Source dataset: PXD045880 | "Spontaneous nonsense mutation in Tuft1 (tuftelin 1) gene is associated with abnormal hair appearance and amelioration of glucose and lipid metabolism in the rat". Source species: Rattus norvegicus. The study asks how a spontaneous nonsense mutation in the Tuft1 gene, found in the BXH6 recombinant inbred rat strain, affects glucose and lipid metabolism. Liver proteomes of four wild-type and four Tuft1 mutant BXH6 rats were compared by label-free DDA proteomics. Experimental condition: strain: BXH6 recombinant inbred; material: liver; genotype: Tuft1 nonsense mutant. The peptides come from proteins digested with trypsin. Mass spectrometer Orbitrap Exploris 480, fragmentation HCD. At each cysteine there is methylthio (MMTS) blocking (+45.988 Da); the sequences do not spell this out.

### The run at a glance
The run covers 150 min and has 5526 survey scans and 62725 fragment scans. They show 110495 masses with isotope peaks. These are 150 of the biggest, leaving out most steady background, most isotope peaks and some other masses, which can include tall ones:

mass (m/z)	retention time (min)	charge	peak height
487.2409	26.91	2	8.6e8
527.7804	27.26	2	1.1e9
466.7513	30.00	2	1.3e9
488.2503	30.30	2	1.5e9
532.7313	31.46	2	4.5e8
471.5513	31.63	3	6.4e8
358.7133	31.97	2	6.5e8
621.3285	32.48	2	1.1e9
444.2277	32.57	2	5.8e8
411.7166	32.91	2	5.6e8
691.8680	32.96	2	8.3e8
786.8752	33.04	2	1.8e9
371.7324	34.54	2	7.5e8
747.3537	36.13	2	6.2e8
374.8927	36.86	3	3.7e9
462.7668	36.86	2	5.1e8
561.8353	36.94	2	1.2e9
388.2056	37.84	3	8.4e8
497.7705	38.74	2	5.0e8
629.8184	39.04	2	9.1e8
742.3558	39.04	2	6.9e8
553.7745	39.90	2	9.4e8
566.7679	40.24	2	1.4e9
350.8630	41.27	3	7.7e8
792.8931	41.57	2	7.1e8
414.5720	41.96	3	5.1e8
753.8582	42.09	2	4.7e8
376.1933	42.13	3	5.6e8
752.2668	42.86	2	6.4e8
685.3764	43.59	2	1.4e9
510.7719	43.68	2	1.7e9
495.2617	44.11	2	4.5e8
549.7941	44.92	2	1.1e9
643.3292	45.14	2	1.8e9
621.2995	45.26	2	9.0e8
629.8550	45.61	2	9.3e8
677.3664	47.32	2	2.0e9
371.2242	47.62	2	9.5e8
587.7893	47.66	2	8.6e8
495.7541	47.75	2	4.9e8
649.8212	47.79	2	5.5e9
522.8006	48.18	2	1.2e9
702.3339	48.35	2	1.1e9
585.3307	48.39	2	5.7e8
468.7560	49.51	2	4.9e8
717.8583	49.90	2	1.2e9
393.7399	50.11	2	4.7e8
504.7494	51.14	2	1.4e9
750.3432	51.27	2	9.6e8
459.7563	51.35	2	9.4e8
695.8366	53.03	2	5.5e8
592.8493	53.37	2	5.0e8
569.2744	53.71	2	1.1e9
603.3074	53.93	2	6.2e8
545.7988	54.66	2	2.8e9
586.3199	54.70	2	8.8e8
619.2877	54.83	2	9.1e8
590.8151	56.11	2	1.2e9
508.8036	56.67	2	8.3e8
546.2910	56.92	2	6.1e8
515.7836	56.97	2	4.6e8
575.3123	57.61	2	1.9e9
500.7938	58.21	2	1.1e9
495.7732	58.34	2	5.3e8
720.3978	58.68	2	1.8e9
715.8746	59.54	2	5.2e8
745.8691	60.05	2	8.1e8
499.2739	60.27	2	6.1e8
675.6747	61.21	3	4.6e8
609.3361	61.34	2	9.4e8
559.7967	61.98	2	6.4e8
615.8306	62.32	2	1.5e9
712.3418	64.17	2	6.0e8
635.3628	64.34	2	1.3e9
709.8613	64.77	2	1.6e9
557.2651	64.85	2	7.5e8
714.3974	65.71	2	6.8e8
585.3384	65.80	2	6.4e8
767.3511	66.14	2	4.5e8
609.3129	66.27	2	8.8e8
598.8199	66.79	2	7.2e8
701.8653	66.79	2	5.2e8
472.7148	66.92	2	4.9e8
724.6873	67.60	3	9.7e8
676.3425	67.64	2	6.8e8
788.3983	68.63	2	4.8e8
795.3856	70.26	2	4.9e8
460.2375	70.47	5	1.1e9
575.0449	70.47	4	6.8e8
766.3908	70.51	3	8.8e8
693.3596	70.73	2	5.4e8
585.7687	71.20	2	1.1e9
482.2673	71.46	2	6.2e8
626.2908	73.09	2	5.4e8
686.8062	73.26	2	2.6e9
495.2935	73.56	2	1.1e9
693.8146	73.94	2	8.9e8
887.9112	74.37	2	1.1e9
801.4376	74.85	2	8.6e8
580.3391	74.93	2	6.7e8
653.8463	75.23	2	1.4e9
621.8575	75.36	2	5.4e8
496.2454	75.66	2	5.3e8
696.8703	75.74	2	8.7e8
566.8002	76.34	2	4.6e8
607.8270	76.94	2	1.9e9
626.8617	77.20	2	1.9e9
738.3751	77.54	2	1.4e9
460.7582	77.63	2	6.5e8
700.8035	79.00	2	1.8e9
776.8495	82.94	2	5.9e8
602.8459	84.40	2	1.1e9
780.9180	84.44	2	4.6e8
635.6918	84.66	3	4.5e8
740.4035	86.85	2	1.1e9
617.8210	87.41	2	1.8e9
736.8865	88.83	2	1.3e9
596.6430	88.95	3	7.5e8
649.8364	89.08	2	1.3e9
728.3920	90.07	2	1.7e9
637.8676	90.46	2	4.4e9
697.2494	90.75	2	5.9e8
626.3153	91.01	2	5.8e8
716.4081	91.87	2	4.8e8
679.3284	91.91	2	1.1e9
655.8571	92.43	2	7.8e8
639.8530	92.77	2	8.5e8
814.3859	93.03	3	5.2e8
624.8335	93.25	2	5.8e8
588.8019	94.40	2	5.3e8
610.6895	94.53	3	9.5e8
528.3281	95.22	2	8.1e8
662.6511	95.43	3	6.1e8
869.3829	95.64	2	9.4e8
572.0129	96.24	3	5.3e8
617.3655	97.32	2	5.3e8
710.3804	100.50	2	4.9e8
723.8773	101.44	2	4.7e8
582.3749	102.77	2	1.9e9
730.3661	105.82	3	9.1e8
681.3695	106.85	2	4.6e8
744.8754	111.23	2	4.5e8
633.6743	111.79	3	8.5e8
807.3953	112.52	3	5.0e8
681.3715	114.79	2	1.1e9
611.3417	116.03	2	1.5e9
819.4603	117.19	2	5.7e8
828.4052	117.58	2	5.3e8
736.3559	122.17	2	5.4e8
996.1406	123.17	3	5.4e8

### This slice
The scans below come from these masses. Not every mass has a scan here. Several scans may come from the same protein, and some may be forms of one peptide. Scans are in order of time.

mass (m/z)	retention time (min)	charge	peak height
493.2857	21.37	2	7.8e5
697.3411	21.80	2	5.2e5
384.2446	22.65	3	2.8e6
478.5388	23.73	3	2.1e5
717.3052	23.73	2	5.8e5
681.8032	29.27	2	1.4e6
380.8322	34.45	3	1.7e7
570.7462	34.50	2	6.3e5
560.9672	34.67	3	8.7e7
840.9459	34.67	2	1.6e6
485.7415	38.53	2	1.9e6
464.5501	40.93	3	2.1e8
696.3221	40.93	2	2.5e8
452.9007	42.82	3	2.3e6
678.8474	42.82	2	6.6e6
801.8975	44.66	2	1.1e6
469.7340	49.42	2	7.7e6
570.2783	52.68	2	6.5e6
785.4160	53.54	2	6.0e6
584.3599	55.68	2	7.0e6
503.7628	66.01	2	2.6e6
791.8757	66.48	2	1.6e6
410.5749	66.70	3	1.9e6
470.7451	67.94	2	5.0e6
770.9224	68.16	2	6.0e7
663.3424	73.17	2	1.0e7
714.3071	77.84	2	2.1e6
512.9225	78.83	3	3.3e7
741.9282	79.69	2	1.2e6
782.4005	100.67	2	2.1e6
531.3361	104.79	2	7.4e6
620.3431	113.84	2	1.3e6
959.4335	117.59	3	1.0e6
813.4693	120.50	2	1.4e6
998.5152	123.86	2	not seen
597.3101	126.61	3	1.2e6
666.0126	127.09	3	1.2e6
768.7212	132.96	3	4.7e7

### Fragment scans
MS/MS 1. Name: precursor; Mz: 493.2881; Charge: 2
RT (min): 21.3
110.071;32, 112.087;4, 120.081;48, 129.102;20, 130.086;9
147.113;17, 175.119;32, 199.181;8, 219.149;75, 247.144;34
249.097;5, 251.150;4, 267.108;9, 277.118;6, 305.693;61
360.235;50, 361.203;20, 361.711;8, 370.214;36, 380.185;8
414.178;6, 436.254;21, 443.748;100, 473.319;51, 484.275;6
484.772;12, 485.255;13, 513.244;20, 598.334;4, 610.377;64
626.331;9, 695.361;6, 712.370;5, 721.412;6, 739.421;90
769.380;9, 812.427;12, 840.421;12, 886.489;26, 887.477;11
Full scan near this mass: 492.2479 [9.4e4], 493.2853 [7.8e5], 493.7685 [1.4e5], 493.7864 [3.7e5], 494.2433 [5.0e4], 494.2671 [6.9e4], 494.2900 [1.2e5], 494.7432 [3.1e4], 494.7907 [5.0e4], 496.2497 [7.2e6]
Peak assignments:
mz,ion
110.071,H immonium
112.087,R-NH3 immonium
120.081,F immonium
175.119,y1
219.149,a2
247.144,b2
249.097,internal-EH-H2O
251.150,internal-HI
267.108,internal-EH
277.118,internal-FE
305.693,y5++
360.235,y3
370.214,y6++
414.178,internal-FEH
443.748,y7++
473.319,y4
484.275,precursor-H2O++
484.772,precursor-NH3++
513.244,b4
598.334,a5
610.377,y5
626.331,b5
721.412,y6-H2O
739.421,y6
886.489,y7
Peptide candidates:
1. VFEHIGKR, 90%
Source protein: Catalase (Cat, P04762)

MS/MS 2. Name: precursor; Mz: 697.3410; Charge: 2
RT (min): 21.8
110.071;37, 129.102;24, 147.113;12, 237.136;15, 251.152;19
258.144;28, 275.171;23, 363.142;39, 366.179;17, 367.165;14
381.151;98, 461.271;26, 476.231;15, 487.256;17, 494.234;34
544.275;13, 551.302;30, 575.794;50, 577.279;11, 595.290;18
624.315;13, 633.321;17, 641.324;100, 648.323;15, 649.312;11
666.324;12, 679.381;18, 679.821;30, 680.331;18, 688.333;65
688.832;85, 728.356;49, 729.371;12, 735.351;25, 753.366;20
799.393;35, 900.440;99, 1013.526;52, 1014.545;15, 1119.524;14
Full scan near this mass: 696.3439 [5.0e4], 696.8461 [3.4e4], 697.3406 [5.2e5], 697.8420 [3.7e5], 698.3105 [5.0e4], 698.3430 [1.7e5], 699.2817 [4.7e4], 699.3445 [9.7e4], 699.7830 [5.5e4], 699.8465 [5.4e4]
Peak assignments:
mz,ion
110.071,H immonium
129.102,y1-H2O
147.113,y1
251.152,internal-HL
258.144,y2-NH3
275.171,y2
363.142,b3-H2O
381.151,b3
476.231,b4-H2O
487.256,y4
494.234,b4
544.275,y5
575.794,y11++
577.279,b5-H2O
595.290,b5
624.315,y12-NH3++
641.324,y6
666.324,b6
688.333,precursor-H2O++
688.832,precursor-NH3++
728.356,y7
735.351,b7-H2O
799.393,y8
900.440,y9
1013.526,y10
1119.524,b11
Peptide candidates:
1. ENHLTASPGPDQK, 99%
Source protein: Cordon-bleu WH2 repeat protein-like 1 (Cobll1, A0ABK0LX00)

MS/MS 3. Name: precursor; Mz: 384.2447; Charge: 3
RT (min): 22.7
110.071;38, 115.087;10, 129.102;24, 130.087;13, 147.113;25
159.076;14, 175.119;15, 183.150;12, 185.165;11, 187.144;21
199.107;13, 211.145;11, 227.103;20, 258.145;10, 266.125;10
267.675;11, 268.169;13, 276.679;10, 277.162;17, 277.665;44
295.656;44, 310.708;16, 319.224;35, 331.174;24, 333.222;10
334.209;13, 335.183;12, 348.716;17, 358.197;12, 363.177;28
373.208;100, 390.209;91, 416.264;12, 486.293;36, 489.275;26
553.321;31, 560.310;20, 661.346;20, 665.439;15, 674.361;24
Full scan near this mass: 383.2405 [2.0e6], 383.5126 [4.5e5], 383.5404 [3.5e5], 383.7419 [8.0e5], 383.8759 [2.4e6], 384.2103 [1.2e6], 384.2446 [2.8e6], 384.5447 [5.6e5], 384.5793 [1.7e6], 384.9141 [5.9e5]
Peak assignments:
mz,ion
129.102,b2++
130.087,y1-NH3
147.113,y1
258.145,y2-H2O
267.675,b5-H2O++
268.169,b5-NH3++
276.679,b5++
333.222,b6++
348.716,y6++
373.208,y3
486.293,y4
665.439,b6
Peptide candidates:
1. KKPTPIIPEK, 99%
Source protein: Cordon-bleu WH2 repeat protein-like 1 (Cobll1, A0ABK0LX00)

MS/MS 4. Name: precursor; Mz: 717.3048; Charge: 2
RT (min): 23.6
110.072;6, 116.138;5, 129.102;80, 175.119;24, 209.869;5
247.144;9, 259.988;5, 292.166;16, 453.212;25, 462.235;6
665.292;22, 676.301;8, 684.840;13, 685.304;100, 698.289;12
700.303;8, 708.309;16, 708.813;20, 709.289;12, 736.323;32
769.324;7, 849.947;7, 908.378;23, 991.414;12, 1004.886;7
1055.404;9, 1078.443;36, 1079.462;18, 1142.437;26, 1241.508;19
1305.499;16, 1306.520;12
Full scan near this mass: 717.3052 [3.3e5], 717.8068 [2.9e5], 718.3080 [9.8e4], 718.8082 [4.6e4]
Peak assignments:
mz,ion
175.119,y1
292.166,b2
453.212,y3
462.235,b4-CH4SO
665.292,y5
685.304,precursor-CH4SO++
698.289,b6
708.309,precursor-H2O++
708.813,precursor-H2O++ 13C
736.323,y6
769.324,b7
908.378,y8
991.414,y9-CH4SO
1055.404,y9
1078.443,y10-CH4SO
1142.437,y10
1241.508,y11-CH4SO
1305.499,y11
Peptide candidates:
1. KYSM[Oxidation]GDAPDYDR, 99%
Source protein: Glutathione S-transferase Mu 2 (Gstm2, P08010)

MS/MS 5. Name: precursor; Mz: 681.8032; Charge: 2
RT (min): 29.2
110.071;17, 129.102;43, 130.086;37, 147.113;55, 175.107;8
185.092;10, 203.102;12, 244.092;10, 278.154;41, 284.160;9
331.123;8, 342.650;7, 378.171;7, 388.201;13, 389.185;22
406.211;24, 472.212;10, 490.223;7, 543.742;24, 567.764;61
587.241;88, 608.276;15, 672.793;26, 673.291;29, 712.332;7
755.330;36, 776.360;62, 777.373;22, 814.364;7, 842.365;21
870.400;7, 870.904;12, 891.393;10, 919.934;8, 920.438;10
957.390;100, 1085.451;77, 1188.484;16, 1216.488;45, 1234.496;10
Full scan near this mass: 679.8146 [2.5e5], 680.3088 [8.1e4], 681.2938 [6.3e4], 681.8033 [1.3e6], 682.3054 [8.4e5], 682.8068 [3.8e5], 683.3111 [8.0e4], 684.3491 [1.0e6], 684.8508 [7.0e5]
Peak assignments:
mz,ion
129.102,y1-H2O
130.086,y1-NH3
147.113,y1
244.092,internal-DQ
278.154,y2
331.123,internal-SDQ
342.650,b6++
378.171,b7++
388.201,y3-H2O
389.185,y3-NH3
406.211,y3
472.212,b4
567.764,y10++
587.241,b5
608.276,y5
672.793,precursor-H2O++
673.291,precursor-NH3++
755.330,b7
776.360,y7
814.364,a8
842.365,b8
891.393,y8
957.390,b9
1085.451,b10
1216.488,b11
Peptide candidates:
1. [Acetyl]-ADSRDPASDQMK, 99%
Source protein: Catalase (Cat, P04762)

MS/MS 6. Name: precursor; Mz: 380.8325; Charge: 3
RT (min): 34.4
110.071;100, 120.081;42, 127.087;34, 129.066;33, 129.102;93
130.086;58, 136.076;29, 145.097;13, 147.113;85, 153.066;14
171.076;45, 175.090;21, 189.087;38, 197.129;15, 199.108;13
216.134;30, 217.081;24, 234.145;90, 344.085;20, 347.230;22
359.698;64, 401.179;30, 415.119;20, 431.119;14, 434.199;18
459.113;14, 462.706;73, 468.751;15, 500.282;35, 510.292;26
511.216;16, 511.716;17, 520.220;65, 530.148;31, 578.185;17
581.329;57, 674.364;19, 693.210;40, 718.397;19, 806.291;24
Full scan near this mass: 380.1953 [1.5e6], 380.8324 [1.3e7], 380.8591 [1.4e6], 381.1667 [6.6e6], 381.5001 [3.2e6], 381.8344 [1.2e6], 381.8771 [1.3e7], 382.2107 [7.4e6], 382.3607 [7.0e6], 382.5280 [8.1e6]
Peak assignments:
mz,ion
110.071,H immonium
129.102,y1-H2O
130.086,y1-NH3
136.076,Y immonium
147.113,y1
189.087,a2
216.134,y2-H2O
217.081,b2
234.145,y2
344.085,internal-GCH
347.230,y3
359.698,y6++
415.119,internal-GCHA
434.199,y7++
459.113,internal-DGCH
462.706,y8++
510.292,y4
511.216,y9-H2O++
511.716,y9-H2O++ 13C
520.220,y9++
581.329,y5
Peptide candidates:
1. TDGCHAYLSK, 99%
Source protein: Adenylyl cyclase-associated protein 1 (Cap1, Q08163)

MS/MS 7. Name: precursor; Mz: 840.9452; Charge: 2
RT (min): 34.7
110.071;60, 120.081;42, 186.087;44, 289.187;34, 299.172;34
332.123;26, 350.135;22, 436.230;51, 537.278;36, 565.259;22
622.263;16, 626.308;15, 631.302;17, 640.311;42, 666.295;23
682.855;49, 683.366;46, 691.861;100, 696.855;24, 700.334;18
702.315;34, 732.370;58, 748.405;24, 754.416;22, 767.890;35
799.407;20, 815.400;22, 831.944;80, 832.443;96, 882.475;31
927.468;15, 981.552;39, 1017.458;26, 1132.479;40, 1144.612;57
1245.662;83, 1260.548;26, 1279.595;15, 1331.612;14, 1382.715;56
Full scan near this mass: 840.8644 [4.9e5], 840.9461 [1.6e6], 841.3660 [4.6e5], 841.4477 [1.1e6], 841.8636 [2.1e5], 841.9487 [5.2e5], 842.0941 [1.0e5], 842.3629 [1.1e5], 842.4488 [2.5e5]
Peak assignments:
mz,ion
110.071,H immonium
186.087,b2
289.187,y3
299.172,b3
436.230,b4
537.278,b5
631.302,b12-H2O++
640.311,b12++
682.855,y13-H2O++
691.861,y13++
696.855,b13++
700.334,b6
732.370,b14++
748.405,y14++
754.416,y8
767.890,b15++
799.407,b7
831.944,precursor-H2O++
832.443,precursor-H2O++ 13C
882.475,y9
927.468,b8
981.552,y10
1144.612,y11
1245.662,y12
1382.715,y13
Peptide candidates:
1. NAIHTYVQAGSHIAAK, 99%
Source protein: Catalase (Cat, P04762)
Further peaks fit a co-eluting peptide: DSFAQDSDIHTDSSR [z=2] - b3 350.135, y5 565.259, y6 702.315, y7 815.400, y9 1017.458, y10 1132.479, y11 1260.548

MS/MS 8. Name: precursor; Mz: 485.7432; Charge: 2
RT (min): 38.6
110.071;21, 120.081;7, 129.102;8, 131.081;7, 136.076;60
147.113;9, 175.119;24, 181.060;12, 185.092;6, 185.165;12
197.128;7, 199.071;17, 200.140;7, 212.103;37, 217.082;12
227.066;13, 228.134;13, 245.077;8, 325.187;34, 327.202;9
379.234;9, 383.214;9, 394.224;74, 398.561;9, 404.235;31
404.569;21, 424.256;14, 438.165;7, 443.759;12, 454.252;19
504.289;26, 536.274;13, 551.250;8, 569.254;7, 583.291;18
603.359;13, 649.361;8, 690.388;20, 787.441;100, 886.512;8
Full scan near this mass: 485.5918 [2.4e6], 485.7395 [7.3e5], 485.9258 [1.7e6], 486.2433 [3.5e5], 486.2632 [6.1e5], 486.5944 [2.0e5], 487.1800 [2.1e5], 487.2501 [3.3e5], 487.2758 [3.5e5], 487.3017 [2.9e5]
Peak assignments:
mz,ion
110.071,H immonium
136.076,Y immonium
175.119,y1
197.128,a2
383.214,y3
454.252,y4
583.291,y5
Peptide candidates:
1. [Gln->pyro-Glu]-QLYEAAHR, 99%
Source protein: Malonyl-CoA-acyl carrier protein transacylase (Mcat, D3ZPF2)
Further peaks fit a co-eluting peptide: EDPNLVPSVSNKR [z=3] - b2 245.077, y4 504.289, b5 569.254, y5 603.359, y6 690.388, y7 787.441, y8 886.512

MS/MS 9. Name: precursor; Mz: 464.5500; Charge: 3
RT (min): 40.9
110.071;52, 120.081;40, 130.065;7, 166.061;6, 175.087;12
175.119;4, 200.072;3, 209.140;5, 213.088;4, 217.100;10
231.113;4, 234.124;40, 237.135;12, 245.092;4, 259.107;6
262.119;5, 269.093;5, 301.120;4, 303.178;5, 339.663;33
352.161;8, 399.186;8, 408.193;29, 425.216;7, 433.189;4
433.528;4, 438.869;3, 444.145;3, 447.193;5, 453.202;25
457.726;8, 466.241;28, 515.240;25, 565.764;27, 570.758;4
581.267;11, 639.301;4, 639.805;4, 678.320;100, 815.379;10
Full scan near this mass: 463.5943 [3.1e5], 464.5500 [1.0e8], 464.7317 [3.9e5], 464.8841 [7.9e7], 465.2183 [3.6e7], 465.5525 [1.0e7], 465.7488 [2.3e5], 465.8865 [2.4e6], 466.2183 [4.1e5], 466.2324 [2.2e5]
Peak assignments:
mz,ion
110.071,H immonium
120.081,F immonium
175.119,y1
209.140,internal-VH-CO
213.088,internal-PD
234.124,a2
237.135,internal-VH
245.092,b2-NH3
262.119,b2
303.178,y3
339.663,y6++
352.161,internal-DVH
399.186,y7-H2O++
408.193,y7++
457.726,y8++
466.241,y4
515.240,y9++
565.764,y10++
581.267,y5
639.301,y11++
639.805,y11++ 13C
678.320,y6
815.379,y7
Peptide candidates:
1. NFTDVHPDYGAR, 99%
Source protein: Catalase (Cat, P04762)

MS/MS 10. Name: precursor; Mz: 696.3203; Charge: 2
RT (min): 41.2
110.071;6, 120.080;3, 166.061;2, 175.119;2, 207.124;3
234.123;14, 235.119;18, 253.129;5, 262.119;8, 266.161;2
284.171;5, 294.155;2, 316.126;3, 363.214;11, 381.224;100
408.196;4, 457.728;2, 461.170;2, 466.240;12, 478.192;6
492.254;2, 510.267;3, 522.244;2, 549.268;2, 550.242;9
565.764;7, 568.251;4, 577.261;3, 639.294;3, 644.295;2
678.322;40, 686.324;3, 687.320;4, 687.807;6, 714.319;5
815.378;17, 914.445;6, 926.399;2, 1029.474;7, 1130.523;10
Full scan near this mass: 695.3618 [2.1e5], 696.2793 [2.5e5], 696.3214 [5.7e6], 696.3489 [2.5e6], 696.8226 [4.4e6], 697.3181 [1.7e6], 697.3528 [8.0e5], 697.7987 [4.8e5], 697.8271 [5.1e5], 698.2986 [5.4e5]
Same neutral mass as scan 9, at another charge and at about the same time. Recurring here: that scan's y1, y4, y6, y7, y7++, y8++, y10++ and y11++.
Peak assignments:
mz,ion
110.071,H immonium
120.080,F immonium
175.119,y1
207.124,internal-HP-CO
234.123,a2
235.119,internal-HP
262.119,b2
408.196,y7++
457.728,y8++
461.170,b4-NH3
466.240,y4
478.192,b4
549.268,a5
565.764,y10++
577.261,b5
639.294,y11++
678.322,y6
686.324,a6
687.320,precursor-H2O++
687.807,precursor-NH3++
714.319,b6
815.378,y7
914.445,y8
926.399,b8
1029.474,y9
1130.523,y10
Peptide candidates:
1. NFTDVHPDYGAR, 99%
Source protein: Catalase (Cat, P04762)

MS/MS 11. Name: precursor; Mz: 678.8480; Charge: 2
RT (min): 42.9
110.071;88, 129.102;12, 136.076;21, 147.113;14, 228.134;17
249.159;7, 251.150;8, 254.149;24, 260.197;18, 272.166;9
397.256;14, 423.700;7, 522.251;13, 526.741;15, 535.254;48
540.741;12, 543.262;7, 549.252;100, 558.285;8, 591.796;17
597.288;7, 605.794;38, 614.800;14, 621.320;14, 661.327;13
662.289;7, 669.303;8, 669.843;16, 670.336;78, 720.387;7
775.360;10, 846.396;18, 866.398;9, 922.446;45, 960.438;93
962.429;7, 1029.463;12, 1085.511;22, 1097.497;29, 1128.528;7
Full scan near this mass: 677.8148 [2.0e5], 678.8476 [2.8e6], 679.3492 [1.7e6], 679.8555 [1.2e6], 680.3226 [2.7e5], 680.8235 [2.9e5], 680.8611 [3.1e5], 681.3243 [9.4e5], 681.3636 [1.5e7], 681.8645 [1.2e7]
Peak assignments:
mz,ion
110.071,H immonium
129.102,y1-H2O
147.113,y1
228.134,internal-NI
251.150,internal-HL
260.197,y2
397.256,y3
423.700,b7++
535.254,y9-H2O++
540.741,b9-NH3++
549.252,b9++
591.796,y10-H2O++
605.794,b10++
669.843,precursor-H2O++
670.336,precursor-NH3++
775.360,b6
846.396,b7
960.438,b8
1097.497,b9
Peptide candidates:
1. RLCENIANHLK, 99%
Source protein: Catalase (Cat, P04762)

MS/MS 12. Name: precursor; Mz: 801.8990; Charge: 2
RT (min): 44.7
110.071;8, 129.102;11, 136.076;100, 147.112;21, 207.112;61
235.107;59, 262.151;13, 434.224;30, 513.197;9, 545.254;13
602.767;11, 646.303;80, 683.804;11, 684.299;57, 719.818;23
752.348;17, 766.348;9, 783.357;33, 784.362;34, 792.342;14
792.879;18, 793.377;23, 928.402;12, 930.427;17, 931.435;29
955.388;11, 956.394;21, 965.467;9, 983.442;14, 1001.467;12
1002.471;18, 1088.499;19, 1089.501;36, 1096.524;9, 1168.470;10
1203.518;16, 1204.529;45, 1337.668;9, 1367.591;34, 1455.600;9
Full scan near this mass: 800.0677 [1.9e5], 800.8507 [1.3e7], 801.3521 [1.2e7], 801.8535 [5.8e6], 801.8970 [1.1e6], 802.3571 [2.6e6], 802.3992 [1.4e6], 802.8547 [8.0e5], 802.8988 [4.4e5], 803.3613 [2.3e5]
Peak assignments:
mz,ion
110.071,H immonium
262.151,y2
792.879,precursor-H2O++
793.377,precursor-NH3++
983.442,y9
1096.524,y10
1337.668,y12
Peptide candidates:
1. QHQLITVTMSSDSR, 90%
Source protein: Dihydrolipoamide acetyltransferase component of pyruvate dehydrogenase complex (Pdhx, A0ABK0LDD1)
Further peaks fit a co-eluting peptide: YAYDSAFHPDTGEK [z=2] - y1 147.112, b2 235.107, y4 434.224, b4 513.197, y6 646.303, y8 930.427, b8 955.388, y9 1001.467, y10 1088.499

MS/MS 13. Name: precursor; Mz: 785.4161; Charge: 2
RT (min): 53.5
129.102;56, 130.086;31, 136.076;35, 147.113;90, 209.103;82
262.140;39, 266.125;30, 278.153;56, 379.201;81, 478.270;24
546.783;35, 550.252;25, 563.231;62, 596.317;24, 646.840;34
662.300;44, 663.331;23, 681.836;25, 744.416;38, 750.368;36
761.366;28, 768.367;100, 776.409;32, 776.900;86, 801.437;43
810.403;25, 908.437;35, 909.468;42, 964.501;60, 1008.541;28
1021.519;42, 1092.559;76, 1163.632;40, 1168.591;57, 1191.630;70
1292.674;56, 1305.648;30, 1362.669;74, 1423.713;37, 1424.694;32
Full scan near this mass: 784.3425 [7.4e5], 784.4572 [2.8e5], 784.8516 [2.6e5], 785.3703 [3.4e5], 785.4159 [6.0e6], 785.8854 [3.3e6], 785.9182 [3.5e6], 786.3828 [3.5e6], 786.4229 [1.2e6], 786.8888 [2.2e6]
Peak assignments:
mz,ion
129.102,y1-H2O
130.086,y1-NH3
136.076,Y immonium
147.113,y1
278.153,y2
379.201,y3
478.270,y4
546.783,b9++
596.317,b10++
646.840,b11++
744.416,b6
776.409,precursor-H2O++
776.900,precursor-NH3++
801.437,b7
964.501,b8
1092.559,b9
1163.632,a10
1191.630,b10
1292.674,b11
1423.713,b12
Peptide candidates:
1. RLQAFQGYQVTMK, 99%
Source protein: Ornithine transcarbamylase, mitochondrial (Otc, P00481)
Further peaks fit a co-eluting peptide: AHGHFLFVVGEDDK [z=2] - b2 209.103, y2 262.140, b3 266.125, b5 550.252, y5 563.231, y6 662.300, y7 761.366, b7 810.403, y8 908.437, b8 909.468, b9 1008.541, y9 1021.519, y10 1168.591, y11 1305.648, y12 1362.669

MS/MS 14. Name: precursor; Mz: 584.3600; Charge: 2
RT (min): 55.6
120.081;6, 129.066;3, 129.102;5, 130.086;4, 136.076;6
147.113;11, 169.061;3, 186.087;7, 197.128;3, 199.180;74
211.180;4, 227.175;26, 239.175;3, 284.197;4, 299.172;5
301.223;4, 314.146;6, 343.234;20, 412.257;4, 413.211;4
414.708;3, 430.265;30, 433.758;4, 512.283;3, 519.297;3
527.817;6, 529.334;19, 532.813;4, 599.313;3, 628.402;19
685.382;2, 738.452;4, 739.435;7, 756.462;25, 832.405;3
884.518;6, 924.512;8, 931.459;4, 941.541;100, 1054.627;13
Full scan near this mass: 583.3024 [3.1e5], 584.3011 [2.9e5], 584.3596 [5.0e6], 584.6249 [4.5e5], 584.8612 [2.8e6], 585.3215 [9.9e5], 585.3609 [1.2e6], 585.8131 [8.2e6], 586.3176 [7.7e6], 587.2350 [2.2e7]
Peak assignments:
mz,ion
129.102,y1-H2O
130.086,y1-NH3
147.113,y1
186.087,internal-GQ
197.128,internal-PV
199.180,a2
227.175,b2
284.197,b3
299.172,internal-LGQ
314.146,internal-GQQ
343.234,y3
412.257,b4
413.211,internal-GQQV
430.265,y4
433.758,y8-H2O++
527.817,y10++
529.334,y5
628.402,y6
738.452,b7
739.435,y7-NH3
756.462,y7
884.518,y8
924.512,y9-NH3
941.541,y9
1054.627,y10
Peptide candidates:
1. LLGQQVVSPVK, 99%
Source protein: Malonyl-CoA-acyl carrier protein transacylase (Mcat, D3ZPF2)

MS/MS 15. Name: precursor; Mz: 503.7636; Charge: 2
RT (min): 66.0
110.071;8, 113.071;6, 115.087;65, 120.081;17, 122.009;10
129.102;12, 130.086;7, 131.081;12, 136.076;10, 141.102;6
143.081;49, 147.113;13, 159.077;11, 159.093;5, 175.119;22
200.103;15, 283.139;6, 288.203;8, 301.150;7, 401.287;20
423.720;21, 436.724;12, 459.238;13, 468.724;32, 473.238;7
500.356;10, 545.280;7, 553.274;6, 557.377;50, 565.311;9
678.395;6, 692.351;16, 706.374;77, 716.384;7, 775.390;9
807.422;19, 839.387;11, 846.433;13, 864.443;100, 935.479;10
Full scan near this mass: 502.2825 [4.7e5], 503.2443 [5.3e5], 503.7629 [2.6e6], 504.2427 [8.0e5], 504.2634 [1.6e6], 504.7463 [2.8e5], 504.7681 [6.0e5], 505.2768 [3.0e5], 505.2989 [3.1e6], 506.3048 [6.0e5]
Peak assignments:
mz,ion
115.087,a2
131.081,internal-GT-CO
143.081,b2
159.077,internal-GT
175.119,y1
200.103,b3
283.139,b4-H2O
288.203,y2
301.150,b4
401.287,y3
423.720,y8-H2O++
459.238,y9-H2O++
500.356,y4
557.377,y5
706.374,y6
807.422,y7
846.433,y8-H2O
864.443,y8
935.479,y9
Peptide candidates:
1. AAGTCGVLLR, 99%
Source protein: Large ribosomal subunit protein uL2m (Mrpl2, Q498T4)

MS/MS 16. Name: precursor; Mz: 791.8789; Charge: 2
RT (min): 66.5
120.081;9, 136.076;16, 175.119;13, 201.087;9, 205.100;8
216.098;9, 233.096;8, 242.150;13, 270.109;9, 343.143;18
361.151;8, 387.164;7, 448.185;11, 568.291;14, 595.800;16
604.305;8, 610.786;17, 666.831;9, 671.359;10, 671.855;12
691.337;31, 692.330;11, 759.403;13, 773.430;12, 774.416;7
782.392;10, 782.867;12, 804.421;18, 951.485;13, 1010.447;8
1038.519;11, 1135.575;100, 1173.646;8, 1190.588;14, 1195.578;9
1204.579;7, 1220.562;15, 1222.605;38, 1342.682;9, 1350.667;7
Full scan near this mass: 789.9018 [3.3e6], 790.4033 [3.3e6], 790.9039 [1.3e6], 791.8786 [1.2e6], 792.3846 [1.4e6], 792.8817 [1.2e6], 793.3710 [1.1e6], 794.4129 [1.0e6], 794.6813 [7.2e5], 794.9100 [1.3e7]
Peak assignments:
mz,ion
120.081,F immonium
175.119,y1
205.100,a2
216.098,internal-QS
233.096,b2
343.143,b3-H2O
361.151,b3
448.185,b4
568.291,y11++
604.305,y6
666.831,y13-H2O++
691.337,y7
782.867,precursor-H2O++
804.421,y8
951.485,y9
1038.519,y10
1135.575,y11
1222.605,y12
1350.667,y13
Peptide candidates:
1. MTQSPSFLSASVGDR, 99%
Source protein: Ig-like domain-containing protein (A0ABK0LJ33)

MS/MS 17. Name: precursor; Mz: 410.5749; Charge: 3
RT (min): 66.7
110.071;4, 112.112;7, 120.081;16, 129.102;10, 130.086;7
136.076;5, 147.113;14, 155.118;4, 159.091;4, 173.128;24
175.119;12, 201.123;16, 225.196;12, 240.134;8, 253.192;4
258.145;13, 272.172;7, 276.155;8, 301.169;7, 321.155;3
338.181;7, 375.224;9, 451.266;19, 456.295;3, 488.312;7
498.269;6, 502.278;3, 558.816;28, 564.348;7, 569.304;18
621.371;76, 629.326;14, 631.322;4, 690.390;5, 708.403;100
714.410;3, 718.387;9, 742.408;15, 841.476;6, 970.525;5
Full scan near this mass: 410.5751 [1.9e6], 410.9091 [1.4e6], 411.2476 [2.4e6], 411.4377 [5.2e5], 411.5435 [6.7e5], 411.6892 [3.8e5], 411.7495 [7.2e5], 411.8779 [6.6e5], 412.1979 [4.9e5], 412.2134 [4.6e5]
Peak assignments:
mz,ion
129.102,y1-H2O
130.086,y1-NH3
147.113,y1
258.145,y2-H2O
276.155,y2
375.224,y3
488.312,y4
558.816,y9++
629.326,b5
714.410,a6
742.408,b6
Peptide candidates:
1. ICRPLLIVEK, 99%
Source protein: DNA-directed RNA polymerase subunit beta (Polr2b, A6JCV0)

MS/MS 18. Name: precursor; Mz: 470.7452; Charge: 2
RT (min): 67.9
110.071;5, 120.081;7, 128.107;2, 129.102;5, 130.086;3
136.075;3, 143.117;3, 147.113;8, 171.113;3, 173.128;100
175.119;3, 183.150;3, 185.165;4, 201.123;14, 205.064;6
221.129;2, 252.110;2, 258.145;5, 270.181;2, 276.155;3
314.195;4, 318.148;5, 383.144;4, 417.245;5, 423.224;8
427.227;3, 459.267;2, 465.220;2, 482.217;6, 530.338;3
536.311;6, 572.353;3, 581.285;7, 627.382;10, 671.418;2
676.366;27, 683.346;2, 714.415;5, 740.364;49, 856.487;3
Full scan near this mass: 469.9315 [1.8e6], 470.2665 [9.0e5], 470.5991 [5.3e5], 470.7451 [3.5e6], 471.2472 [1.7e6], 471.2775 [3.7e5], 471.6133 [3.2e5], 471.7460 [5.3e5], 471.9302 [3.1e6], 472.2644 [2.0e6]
Peak assignments:
mz,ion
120.081,F immonium
129.102,y1-H2O
130.086,y1-NH3
143.117,internal-LG-CO
147.113,y1
171.113,internal-LG
173.128,a2
201.123,b2
205.064,internal-GM[Oxidation]
258.145,b3
276.155,y2
318.148,internal-LGM[Oxidation]
423.224,y3
427.227,y7++
465.220,internal-GM[Oxidation]IF
536.311,y4
676.366,y6-CH4SO
683.346,y5
740.364,y6
Peptide candidates:
1. SLGM[Oxidation]IFEK, 99%
Source protein: Ornithine transcarbamylase, mitochondrial (Otc, P00481)
Further peaks fit a co-eluting peptide: HNMVVISPILER [z=3] - y1 175.119, b2 252.110, y3 417.245, b4 482.217, b5 581.285, y5 627.382, y6 714.415

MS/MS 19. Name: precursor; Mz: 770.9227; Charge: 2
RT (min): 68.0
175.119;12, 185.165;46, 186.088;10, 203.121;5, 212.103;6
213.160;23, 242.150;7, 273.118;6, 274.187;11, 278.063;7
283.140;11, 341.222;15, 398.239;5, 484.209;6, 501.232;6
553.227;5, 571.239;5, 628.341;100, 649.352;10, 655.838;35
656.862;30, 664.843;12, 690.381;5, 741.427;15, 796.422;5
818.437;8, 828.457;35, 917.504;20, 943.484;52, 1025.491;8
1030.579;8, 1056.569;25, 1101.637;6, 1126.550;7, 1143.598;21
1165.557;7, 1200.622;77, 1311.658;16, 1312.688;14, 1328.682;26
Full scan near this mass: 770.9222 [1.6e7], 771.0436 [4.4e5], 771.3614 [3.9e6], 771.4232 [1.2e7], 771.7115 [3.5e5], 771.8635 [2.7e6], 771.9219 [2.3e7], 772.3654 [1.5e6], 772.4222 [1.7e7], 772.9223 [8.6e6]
Peak assignments:
mz,ion
175.119,y1
185.165,a2
186.088,internal-QG
213.160,b2
242.150,internal-IQ
273.118,internal-QGS
274.187,y2
341.222,b3
398.239,b4
628.341,y5
655.838,y12-H2O++
664.843,y12++
741.427,y6
828.457,y7
943.484,y8
1056.569,y9
1143.598,y10
1200.622,y11
1311.658,y12-NH3
1328.682,y12
Peptide candidates:
1. VIQGSLDSLPQEVR, 99%
Source protein: Phosphoenolpyruvate carboxykinase, cytosolic [GTP] (Pck1, P07379)

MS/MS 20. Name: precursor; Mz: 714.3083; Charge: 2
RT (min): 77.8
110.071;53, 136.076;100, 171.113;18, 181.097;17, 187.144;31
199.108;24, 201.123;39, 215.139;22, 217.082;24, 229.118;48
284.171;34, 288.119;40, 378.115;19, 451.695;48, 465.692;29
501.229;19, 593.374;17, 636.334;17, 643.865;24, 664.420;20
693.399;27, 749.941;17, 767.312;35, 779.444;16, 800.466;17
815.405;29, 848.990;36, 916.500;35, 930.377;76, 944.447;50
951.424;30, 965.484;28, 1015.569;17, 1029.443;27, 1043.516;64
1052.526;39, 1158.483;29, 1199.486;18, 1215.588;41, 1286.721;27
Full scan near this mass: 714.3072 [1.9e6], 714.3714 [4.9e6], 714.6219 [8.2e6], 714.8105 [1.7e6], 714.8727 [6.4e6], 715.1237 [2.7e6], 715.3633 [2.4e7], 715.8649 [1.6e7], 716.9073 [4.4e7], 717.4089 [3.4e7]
Peak assignments:
mz,ion
201.123,a2
229.118,b2
378.115,b3
930.377,b9-H2O
951.424,y8
1199.486,y10
Peptide candidates:
1. VECVGDDIAWM[Oxidation]K, 90%
Source protein: Phosphoenolpyruvate carboxykinase, cytosolic [GTP] (Pck1, P07379)

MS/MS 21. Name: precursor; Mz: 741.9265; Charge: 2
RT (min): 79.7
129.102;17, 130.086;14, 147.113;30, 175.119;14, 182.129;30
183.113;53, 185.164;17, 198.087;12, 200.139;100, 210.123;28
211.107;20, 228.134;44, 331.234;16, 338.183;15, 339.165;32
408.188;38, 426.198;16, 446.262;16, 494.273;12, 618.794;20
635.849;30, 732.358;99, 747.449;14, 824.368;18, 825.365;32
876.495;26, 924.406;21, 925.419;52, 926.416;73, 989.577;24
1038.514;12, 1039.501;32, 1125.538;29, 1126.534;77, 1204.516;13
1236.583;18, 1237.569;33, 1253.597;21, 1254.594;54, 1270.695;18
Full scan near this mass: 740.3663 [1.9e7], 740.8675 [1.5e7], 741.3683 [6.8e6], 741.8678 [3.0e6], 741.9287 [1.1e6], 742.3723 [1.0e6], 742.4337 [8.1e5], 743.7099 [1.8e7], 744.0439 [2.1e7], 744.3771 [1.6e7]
Peak assignments:
mz,ion
175.119,y1
185.164,a2
494.273,b5
635.849,y11++
747.449,y6
876.495,y7
989.577,y8
1270.695,y11
Peptide candidates:
1. VISGHLEALQFLR, 90%
Source protein: Malonyl-CoA-acyl carrier protein transacylase (Mcat, D3ZPF2)

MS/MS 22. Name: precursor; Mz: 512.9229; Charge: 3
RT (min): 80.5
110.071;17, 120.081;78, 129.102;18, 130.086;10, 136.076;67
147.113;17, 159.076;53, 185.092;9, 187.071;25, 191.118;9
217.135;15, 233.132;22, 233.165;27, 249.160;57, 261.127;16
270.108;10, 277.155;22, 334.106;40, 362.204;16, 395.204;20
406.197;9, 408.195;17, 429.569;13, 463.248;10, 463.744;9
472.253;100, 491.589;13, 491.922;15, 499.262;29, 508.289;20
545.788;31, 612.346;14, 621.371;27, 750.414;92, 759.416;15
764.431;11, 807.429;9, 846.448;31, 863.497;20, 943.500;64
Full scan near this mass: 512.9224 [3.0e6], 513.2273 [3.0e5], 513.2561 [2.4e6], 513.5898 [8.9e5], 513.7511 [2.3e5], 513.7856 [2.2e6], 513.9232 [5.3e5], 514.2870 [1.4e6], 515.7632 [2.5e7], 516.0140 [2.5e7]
Peak assignments:
mz,ion
110.071,H immonium
120.081,F immonium
129.102,y1-H2O
130.086,y1-NH3
147.113,y1
159.076,a2
185.092,internal-PS
187.071,b2
233.132,internal-M[Oxidation]L-CO
261.127,internal-M[Oxidation]L
270.108,b3-CH4SO
334.106,b3
362.204,y3
408.195,internal-M[Oxidation]LF
463.248,y8-H2O++
463.744,y8-NH3++
472.253,y8++
491.589,precursor-CH4SO+++
491.922,precursor-CH4SO+++ 13C
499.262,y4
545.788,y9++
612.346,y5
759.416,y6
846.448,y7
943.500,y8
Peptide candidates:
1. DAM[Oxidation]LFPSFIHSQK, 99%
Source protein: Catalase (Cat, P04762)

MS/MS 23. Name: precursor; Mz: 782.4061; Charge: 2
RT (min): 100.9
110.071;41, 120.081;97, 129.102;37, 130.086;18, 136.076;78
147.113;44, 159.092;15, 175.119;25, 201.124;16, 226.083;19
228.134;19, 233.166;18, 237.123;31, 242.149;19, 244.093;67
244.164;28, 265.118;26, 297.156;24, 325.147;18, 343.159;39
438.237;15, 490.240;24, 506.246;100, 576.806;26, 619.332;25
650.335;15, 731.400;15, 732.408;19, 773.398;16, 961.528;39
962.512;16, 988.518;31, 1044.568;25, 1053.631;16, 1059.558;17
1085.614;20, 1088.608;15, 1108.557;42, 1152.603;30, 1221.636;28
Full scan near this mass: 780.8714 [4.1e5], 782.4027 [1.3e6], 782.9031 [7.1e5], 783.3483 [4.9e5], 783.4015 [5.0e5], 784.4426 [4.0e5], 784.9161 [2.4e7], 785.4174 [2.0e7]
Peak assignments:
mz,ion
129.102,y1-H2O
130.086,y1-NH3
147.113,y1
226.083,b2-H2O
242.149,internal-QI
244.093,b2
325.147,b3-H2O
343.159,b3
438.237,b4-H2O
506.246,y4
619.332,y5
732.408,y6
773.398,precursor-H2O++
961.528,y8
1108.557,y9
1221.636,y10
Peptide candidates:
1. ENVIM[Oxidation]TQILPCIK, 99%
Source protein: Protein phosphatase 2 scaffold subunit A alpha (Ppp2r1a, A0ABK0LN53)

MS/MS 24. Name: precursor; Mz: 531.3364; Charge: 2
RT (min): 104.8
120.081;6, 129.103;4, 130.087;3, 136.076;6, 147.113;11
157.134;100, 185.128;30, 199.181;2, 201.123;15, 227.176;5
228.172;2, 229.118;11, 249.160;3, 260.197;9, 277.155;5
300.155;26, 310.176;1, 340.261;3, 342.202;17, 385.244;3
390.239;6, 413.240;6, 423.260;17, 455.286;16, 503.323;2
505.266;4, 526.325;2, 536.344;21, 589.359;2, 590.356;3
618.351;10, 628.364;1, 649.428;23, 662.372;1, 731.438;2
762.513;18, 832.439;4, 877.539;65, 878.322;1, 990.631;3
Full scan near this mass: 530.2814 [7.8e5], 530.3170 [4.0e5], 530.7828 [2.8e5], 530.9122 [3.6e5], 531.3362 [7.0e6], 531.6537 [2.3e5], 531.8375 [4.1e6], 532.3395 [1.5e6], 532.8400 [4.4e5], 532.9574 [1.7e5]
Peak assignments:
mz,ion
129.103,y1-H2O
130.087,y1-NH3
136.076,Y immonium
147.113,y1
157.134,a2
185.128,b2
199.181,internal-LI-CO
201.123,internal-LD-CO
227.176,internal-LI
229.118,internal-LD
249.160,internal-LY-CO
260.197,y2
277.155,internal-LY
300.155,b3
340.261,internal-LIL
342.202,internal-LDL
385.244,a4
390.239,internal-ILY
413.240,b4
423.260,y3
455.286,internal-LDLI
503.323,internal-LILY
526.325,b5
536.344,y4
649.428,y5
762.513,y6
877.539,y7
990.631,y8
Peptide candidates:
1. ALDLILYLK, 99%
Source protein: Endoplasmic reticulum aminopeptidase 1 (Erap1, Q9JJ22)

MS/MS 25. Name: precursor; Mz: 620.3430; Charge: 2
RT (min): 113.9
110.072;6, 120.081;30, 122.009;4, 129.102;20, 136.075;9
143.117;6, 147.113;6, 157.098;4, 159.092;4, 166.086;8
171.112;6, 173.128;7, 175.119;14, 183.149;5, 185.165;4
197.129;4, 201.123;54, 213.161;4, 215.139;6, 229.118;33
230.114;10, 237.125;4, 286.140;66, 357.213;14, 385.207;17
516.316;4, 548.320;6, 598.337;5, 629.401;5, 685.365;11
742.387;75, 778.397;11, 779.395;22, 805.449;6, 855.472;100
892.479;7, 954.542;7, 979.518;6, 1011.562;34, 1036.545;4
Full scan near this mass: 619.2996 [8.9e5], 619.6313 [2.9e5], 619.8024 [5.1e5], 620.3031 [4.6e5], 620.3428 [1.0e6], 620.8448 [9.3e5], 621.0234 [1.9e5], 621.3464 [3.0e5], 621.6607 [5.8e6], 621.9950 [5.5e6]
Peak assignments:
mz,ion
120.081,F immonium
129.102,internal-GV-CO
136.075,Y immonium
143.117,internal-LG-CO
157.098,internal-GV
171.112,internal-LG
175.119,y1
185.165,internal-VL-CO
201.123,a2
213.161,internal-VL
229.118,b2
286.140,b3
357.213,a4
385.207,b4
598.337,y4
685.365,y5
742.387,y6
855.472,y7
954.542,y8
1011.562,y9
Peptide candidates:
1. DLGVLGSFIYR, 99%
Source protein: Vacuolar protein sorting-associated protein 33A (Vps33a, Q63615)

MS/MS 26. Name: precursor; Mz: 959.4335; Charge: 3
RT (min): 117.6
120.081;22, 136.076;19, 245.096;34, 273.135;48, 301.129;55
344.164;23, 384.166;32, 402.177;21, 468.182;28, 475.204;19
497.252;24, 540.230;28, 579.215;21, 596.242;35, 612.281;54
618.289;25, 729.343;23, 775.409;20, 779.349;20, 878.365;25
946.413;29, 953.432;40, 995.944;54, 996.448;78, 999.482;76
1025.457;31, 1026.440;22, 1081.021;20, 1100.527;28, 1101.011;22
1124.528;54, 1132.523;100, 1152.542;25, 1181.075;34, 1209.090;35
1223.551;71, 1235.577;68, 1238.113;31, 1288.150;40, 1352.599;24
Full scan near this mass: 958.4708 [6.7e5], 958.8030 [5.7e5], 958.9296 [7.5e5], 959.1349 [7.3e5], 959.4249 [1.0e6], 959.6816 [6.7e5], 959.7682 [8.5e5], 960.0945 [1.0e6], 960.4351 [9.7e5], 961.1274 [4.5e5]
Peak assignments:
mz,ion
120.081,F immonium
136.076,Y immonium
468.182,b5-NH3
540.230,y4
596.242,b6-NH3
779.349,y12-H2O++
953.432,precursor-H2O+++
1132.523,y18++
Peptide candidates:
1. QAGNNQPFTLDDVQYM[Oxidation]IFHTPFCK, 60%
Source protein: Hydroxymethylglutaryl-CoA synthase, mitochondrial (Hmgcs2, P22791), if the peptide is right

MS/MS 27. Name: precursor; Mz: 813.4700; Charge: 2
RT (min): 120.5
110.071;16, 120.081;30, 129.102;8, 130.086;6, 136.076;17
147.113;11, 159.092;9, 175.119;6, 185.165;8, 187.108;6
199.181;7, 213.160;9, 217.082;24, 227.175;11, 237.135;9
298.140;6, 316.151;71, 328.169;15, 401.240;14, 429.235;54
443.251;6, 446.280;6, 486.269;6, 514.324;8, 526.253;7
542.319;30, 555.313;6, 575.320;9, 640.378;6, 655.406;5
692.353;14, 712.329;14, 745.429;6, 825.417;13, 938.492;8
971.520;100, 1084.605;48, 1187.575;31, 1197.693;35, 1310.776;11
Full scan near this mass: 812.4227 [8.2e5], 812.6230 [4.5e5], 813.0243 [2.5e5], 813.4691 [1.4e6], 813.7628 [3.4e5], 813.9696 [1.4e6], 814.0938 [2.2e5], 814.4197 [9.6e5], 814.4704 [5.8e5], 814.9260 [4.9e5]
Peak assignments:
mz,ion
129.102,y1-H2O
130.086,y1-NH3
147.113,y1
159.092,W immonium
185.165,internal-VI-CO
199.181,internal-II-CO
213.160,internal-VI
217.082,b2
227.175,internal-II
298.140,b3-H2O
316.151,b3
401.240,a4
429.235,b4
446.280,y3
486.269,y8++
514.324,a5
526.253,internal-PEAVE
542.319,b5
575.320,y4
655.406,b6
712.329,internal-PEAVEW
745.429,y6
971.520,y8
1084.605,y9
1197.693,y10
1310.776,y11
Peptide candidates:
1. TDVIILPEAVEWIK, 90%
Source protein: Endoplasmic reticulum aminopeptidase 1 (Erap1, Q9JJ22)

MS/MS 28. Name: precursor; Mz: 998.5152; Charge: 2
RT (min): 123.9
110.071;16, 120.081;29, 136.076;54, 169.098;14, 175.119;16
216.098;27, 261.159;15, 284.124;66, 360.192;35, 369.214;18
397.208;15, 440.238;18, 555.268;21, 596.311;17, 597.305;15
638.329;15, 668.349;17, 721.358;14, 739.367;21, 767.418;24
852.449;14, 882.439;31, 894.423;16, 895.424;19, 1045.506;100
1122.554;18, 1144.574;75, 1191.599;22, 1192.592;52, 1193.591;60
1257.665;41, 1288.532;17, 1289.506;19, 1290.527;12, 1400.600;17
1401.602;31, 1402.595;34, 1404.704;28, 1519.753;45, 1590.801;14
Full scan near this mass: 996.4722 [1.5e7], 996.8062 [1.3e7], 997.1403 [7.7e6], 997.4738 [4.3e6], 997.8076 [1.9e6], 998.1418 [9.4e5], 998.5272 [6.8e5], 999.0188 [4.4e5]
Peak assignments:
mz,ion
110.071,H immonium
120.081,F immonium
136.076,Y immonium
175.119,y1
261.159,internal-FL
360.192,b3-H2O
440.238,y3
555.268,y4
668.349,y5
721.358,b6-H2O
739.367,b6
767.418,y6
852.449,b7
882.439,y7
1045.506,y8
1144.574,y9
1257.665,y10
1519.753,y12
Peptide candidates:
1. ITYVDFLVYDVLDQHR, 99%
Source protein: Glutathione S-transferase Mu 2 (Gstm2, P08010)

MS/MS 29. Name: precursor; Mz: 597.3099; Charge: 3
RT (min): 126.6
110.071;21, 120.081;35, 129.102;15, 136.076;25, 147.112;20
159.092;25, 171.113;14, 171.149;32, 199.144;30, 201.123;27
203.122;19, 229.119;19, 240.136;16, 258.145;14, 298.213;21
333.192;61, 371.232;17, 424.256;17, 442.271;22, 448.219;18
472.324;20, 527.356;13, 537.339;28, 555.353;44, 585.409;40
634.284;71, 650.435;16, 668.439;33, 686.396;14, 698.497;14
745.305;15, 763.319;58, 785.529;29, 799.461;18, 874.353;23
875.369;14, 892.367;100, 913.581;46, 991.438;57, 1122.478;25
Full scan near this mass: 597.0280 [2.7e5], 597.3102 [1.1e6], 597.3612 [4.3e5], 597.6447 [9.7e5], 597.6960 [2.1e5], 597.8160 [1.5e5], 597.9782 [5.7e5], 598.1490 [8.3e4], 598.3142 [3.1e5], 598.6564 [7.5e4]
Peak assignments:
mz,ion
129.102,y1-H2O
147.112,y1
159.092,W immonium
171.113,b2
201.123,internal-SL
229.119,internal-VE
240.136,b3-H2O
258.145,b3
298.213,internal-LIA
333.192,y2
371.232,b4
448.219,y3
527.356,a6
537.339,b6-H2O
555.353,b6
634.284,y5
668.439,b7
745.305,y6-H2O
763.319,y6
874.353,y7-H2O
892.367,y7
991.438,y8
1122.478,y9
Peptide candidates:
1. LGSLIALMVEEGEDWK, 98%
Source protein: Dihydrolipoamide acetyltransferase component of pyruvate dehydrogenase complex (Pdhx, A0ABK0LDD1)

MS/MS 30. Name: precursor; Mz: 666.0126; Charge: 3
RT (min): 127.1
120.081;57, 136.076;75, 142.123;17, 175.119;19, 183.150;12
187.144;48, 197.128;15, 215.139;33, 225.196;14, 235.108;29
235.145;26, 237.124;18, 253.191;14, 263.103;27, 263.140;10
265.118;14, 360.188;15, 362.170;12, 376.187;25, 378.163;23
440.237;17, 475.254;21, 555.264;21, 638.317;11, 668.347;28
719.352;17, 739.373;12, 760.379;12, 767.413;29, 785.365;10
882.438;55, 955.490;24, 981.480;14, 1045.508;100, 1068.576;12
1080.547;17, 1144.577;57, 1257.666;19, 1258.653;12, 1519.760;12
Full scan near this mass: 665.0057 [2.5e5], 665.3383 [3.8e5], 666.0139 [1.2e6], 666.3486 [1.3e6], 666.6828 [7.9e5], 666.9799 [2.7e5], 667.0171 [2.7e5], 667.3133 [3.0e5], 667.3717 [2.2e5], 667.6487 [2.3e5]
Same neutral mass as scan 28, at another charge, but 3 min later. Recurring here: that scan's y4, y5, y6, y7, y8, y9, y10 and y12.
Peak assignments:
mz,ion
120.081,F immonium
136.076,Y immonium
175.119,y1
187.144,a2
197.128,b2-H2O
215.139,b2
235.108,internal-DF-CO
235.145,internal-YV-CO
237.124,internal-TY-CO
263.103,internal-DF
263.140,internal-YV
265.118,internal-TY
360.188,b3-H2O
362.170,internal-VDF
376.187,internal-DFL
378.163,internal-YVD
440.237,y3
475.254,internal-VDFL
555.264,y4
668.347,y5
739.373,b6
760.379,y12++
767.413,y6
882.438,y7
1045.508,y8
1144.577,y9
1257.666,y10
1519.760,y12
Peptide candidates:
1. ITYVDFLVYDVLDQHR, 99%
Source protein: Glutathione S-transferase Mu 2 (Gstm2, P08010)

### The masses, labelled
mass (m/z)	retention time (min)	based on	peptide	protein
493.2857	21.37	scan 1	VFEHIGKR	Cat
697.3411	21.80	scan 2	ENHLTASPGPDQK	Cobll1
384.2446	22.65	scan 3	KKPTPIIPEK	Cobll1
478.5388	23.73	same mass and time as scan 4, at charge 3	KYSM[Oxidation]GDAPDYDR	Gstm2
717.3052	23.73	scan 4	KYSM[Oxidation]GDAPDYDR	Gstm2
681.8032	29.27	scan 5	[Acetyl]-ADSRDPASDQMK	Cat
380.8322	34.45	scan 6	TDGCHAYLSK	Cap1
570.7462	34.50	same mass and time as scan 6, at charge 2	TDGCHAYLSK	Cap1
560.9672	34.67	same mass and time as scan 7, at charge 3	NAIHTYVQAGSHIAAK	Cat
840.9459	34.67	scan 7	NAIHTYVQAGSHIAAK	Cat
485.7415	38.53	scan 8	[Gln->pyro-Glu]-QLYEAAHR	Mcat
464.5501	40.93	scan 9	NFTDVHPDYGAR	Cat
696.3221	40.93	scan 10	NFTDVHPDYGAR	Cat
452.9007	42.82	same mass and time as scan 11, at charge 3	RLCENIANHLK	Cat
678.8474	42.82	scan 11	RLCENIANHLK	Cat
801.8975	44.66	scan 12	QHQLITVTMSSDSR	Pdhx
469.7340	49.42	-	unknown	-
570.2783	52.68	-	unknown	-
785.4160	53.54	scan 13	RLQAFQGYQVTMK	Otc
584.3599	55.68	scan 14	LLGQQVVSPVK	Mcat
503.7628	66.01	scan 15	AAGTCGVLLR	Mrpl2
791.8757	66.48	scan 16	MTQSPSFLSASVGDR	Ig-like domain-containing protein (A0ABK0LJ33)
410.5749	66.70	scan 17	ICRPLLIVEK	Polr2b
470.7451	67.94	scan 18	SLGM[Oxidation]IFEK	Otc
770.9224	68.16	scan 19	VIQGSLDSLPQEVR	Pck1
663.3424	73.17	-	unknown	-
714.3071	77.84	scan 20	VECVGDDIAWM[Oxidation]K	Pck1
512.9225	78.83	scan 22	DAM[Oxidation]LFPSFIHSQK	Cat
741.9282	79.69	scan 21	VISGHLEALQFLR	Mcat
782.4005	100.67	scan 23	ENVIM[Oxidation]TQILPCIK	Ppp2r1a
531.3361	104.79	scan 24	ALDLILYLK	Erap1
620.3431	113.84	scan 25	DLGVLGSFIYR	Vps33a
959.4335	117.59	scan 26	QAGNNQPFTLDDVQYM[Oxidation]IFHTPFCK (uncertain)	Hmgcs2, if the peptide is right
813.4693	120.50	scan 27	TDVIILPEAVEWIK	Erap1
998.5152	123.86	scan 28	ITYVDFLVYDVLDQHR	Gstm2
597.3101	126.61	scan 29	LGSLIALMVEEGEDWK	Pdhx
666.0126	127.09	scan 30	ITYVDFLVYDVLDQHR	Gstm2
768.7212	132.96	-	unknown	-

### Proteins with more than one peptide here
- Scans 1, 5, 7, 9, 10, 11 and 22: 6 peptides of Catalase (Cat, P04762). These scans cover residues 2-13, 99-106, 157-169, 458-468, 481-492 and 507-522 of its 527 residues.
- Scans 2 and 3: 2 peptides of Cordon-bleu WH2 repeat protein-like 1 (Cobll1, A0ABK0LX00). These scans cover residues 196-205 and 648-660 of its 1310 residues.
- Scans 4, 28 and 30: 2 peptides of Glutathione S-transferase Mu 2 (Gstm2, P08010). These scans cover residues 32-43 and 153-168 of its 218 residues.
- Scans 8, 14 and 21: 3 peptides of Malonyl-CoA-acyl carrier protein transacylase (Mcat, D3ZPF2). These scans cover residues 86-93, 234-246 and 312-322 of its 352 residues.
- Scans 12 and 29: 2 peptides of Dihydrolipoamide acetyltransferase component of pyruvate dehydrogenase complex (Pdhx, A0ABK0LDD1). These scans cover residues 156-171 and 497-510 of its 535 residues.
- Scans 13 and 18: 2 peptides of Ornithine transcarbamylase, mitochondrial (Otc, P00481). These scans cover residues 81-88 and 277-289 of its 354 residues.
- Scans 19 and 20: 2 peptides of Phosphoenolpyruvate carboxykinase, cytosolic [GTP] (Pck1, P07379). These scans cover residues 15-28 and 305-316 of its 622 residues.
- Scans 24 and 27: 2 peptides of Endoplasmic reticulum aminopeptidase 1 (Erap1, Q9JJ22). These scans cover residues 575-588 and 646-654 of its 930 residues.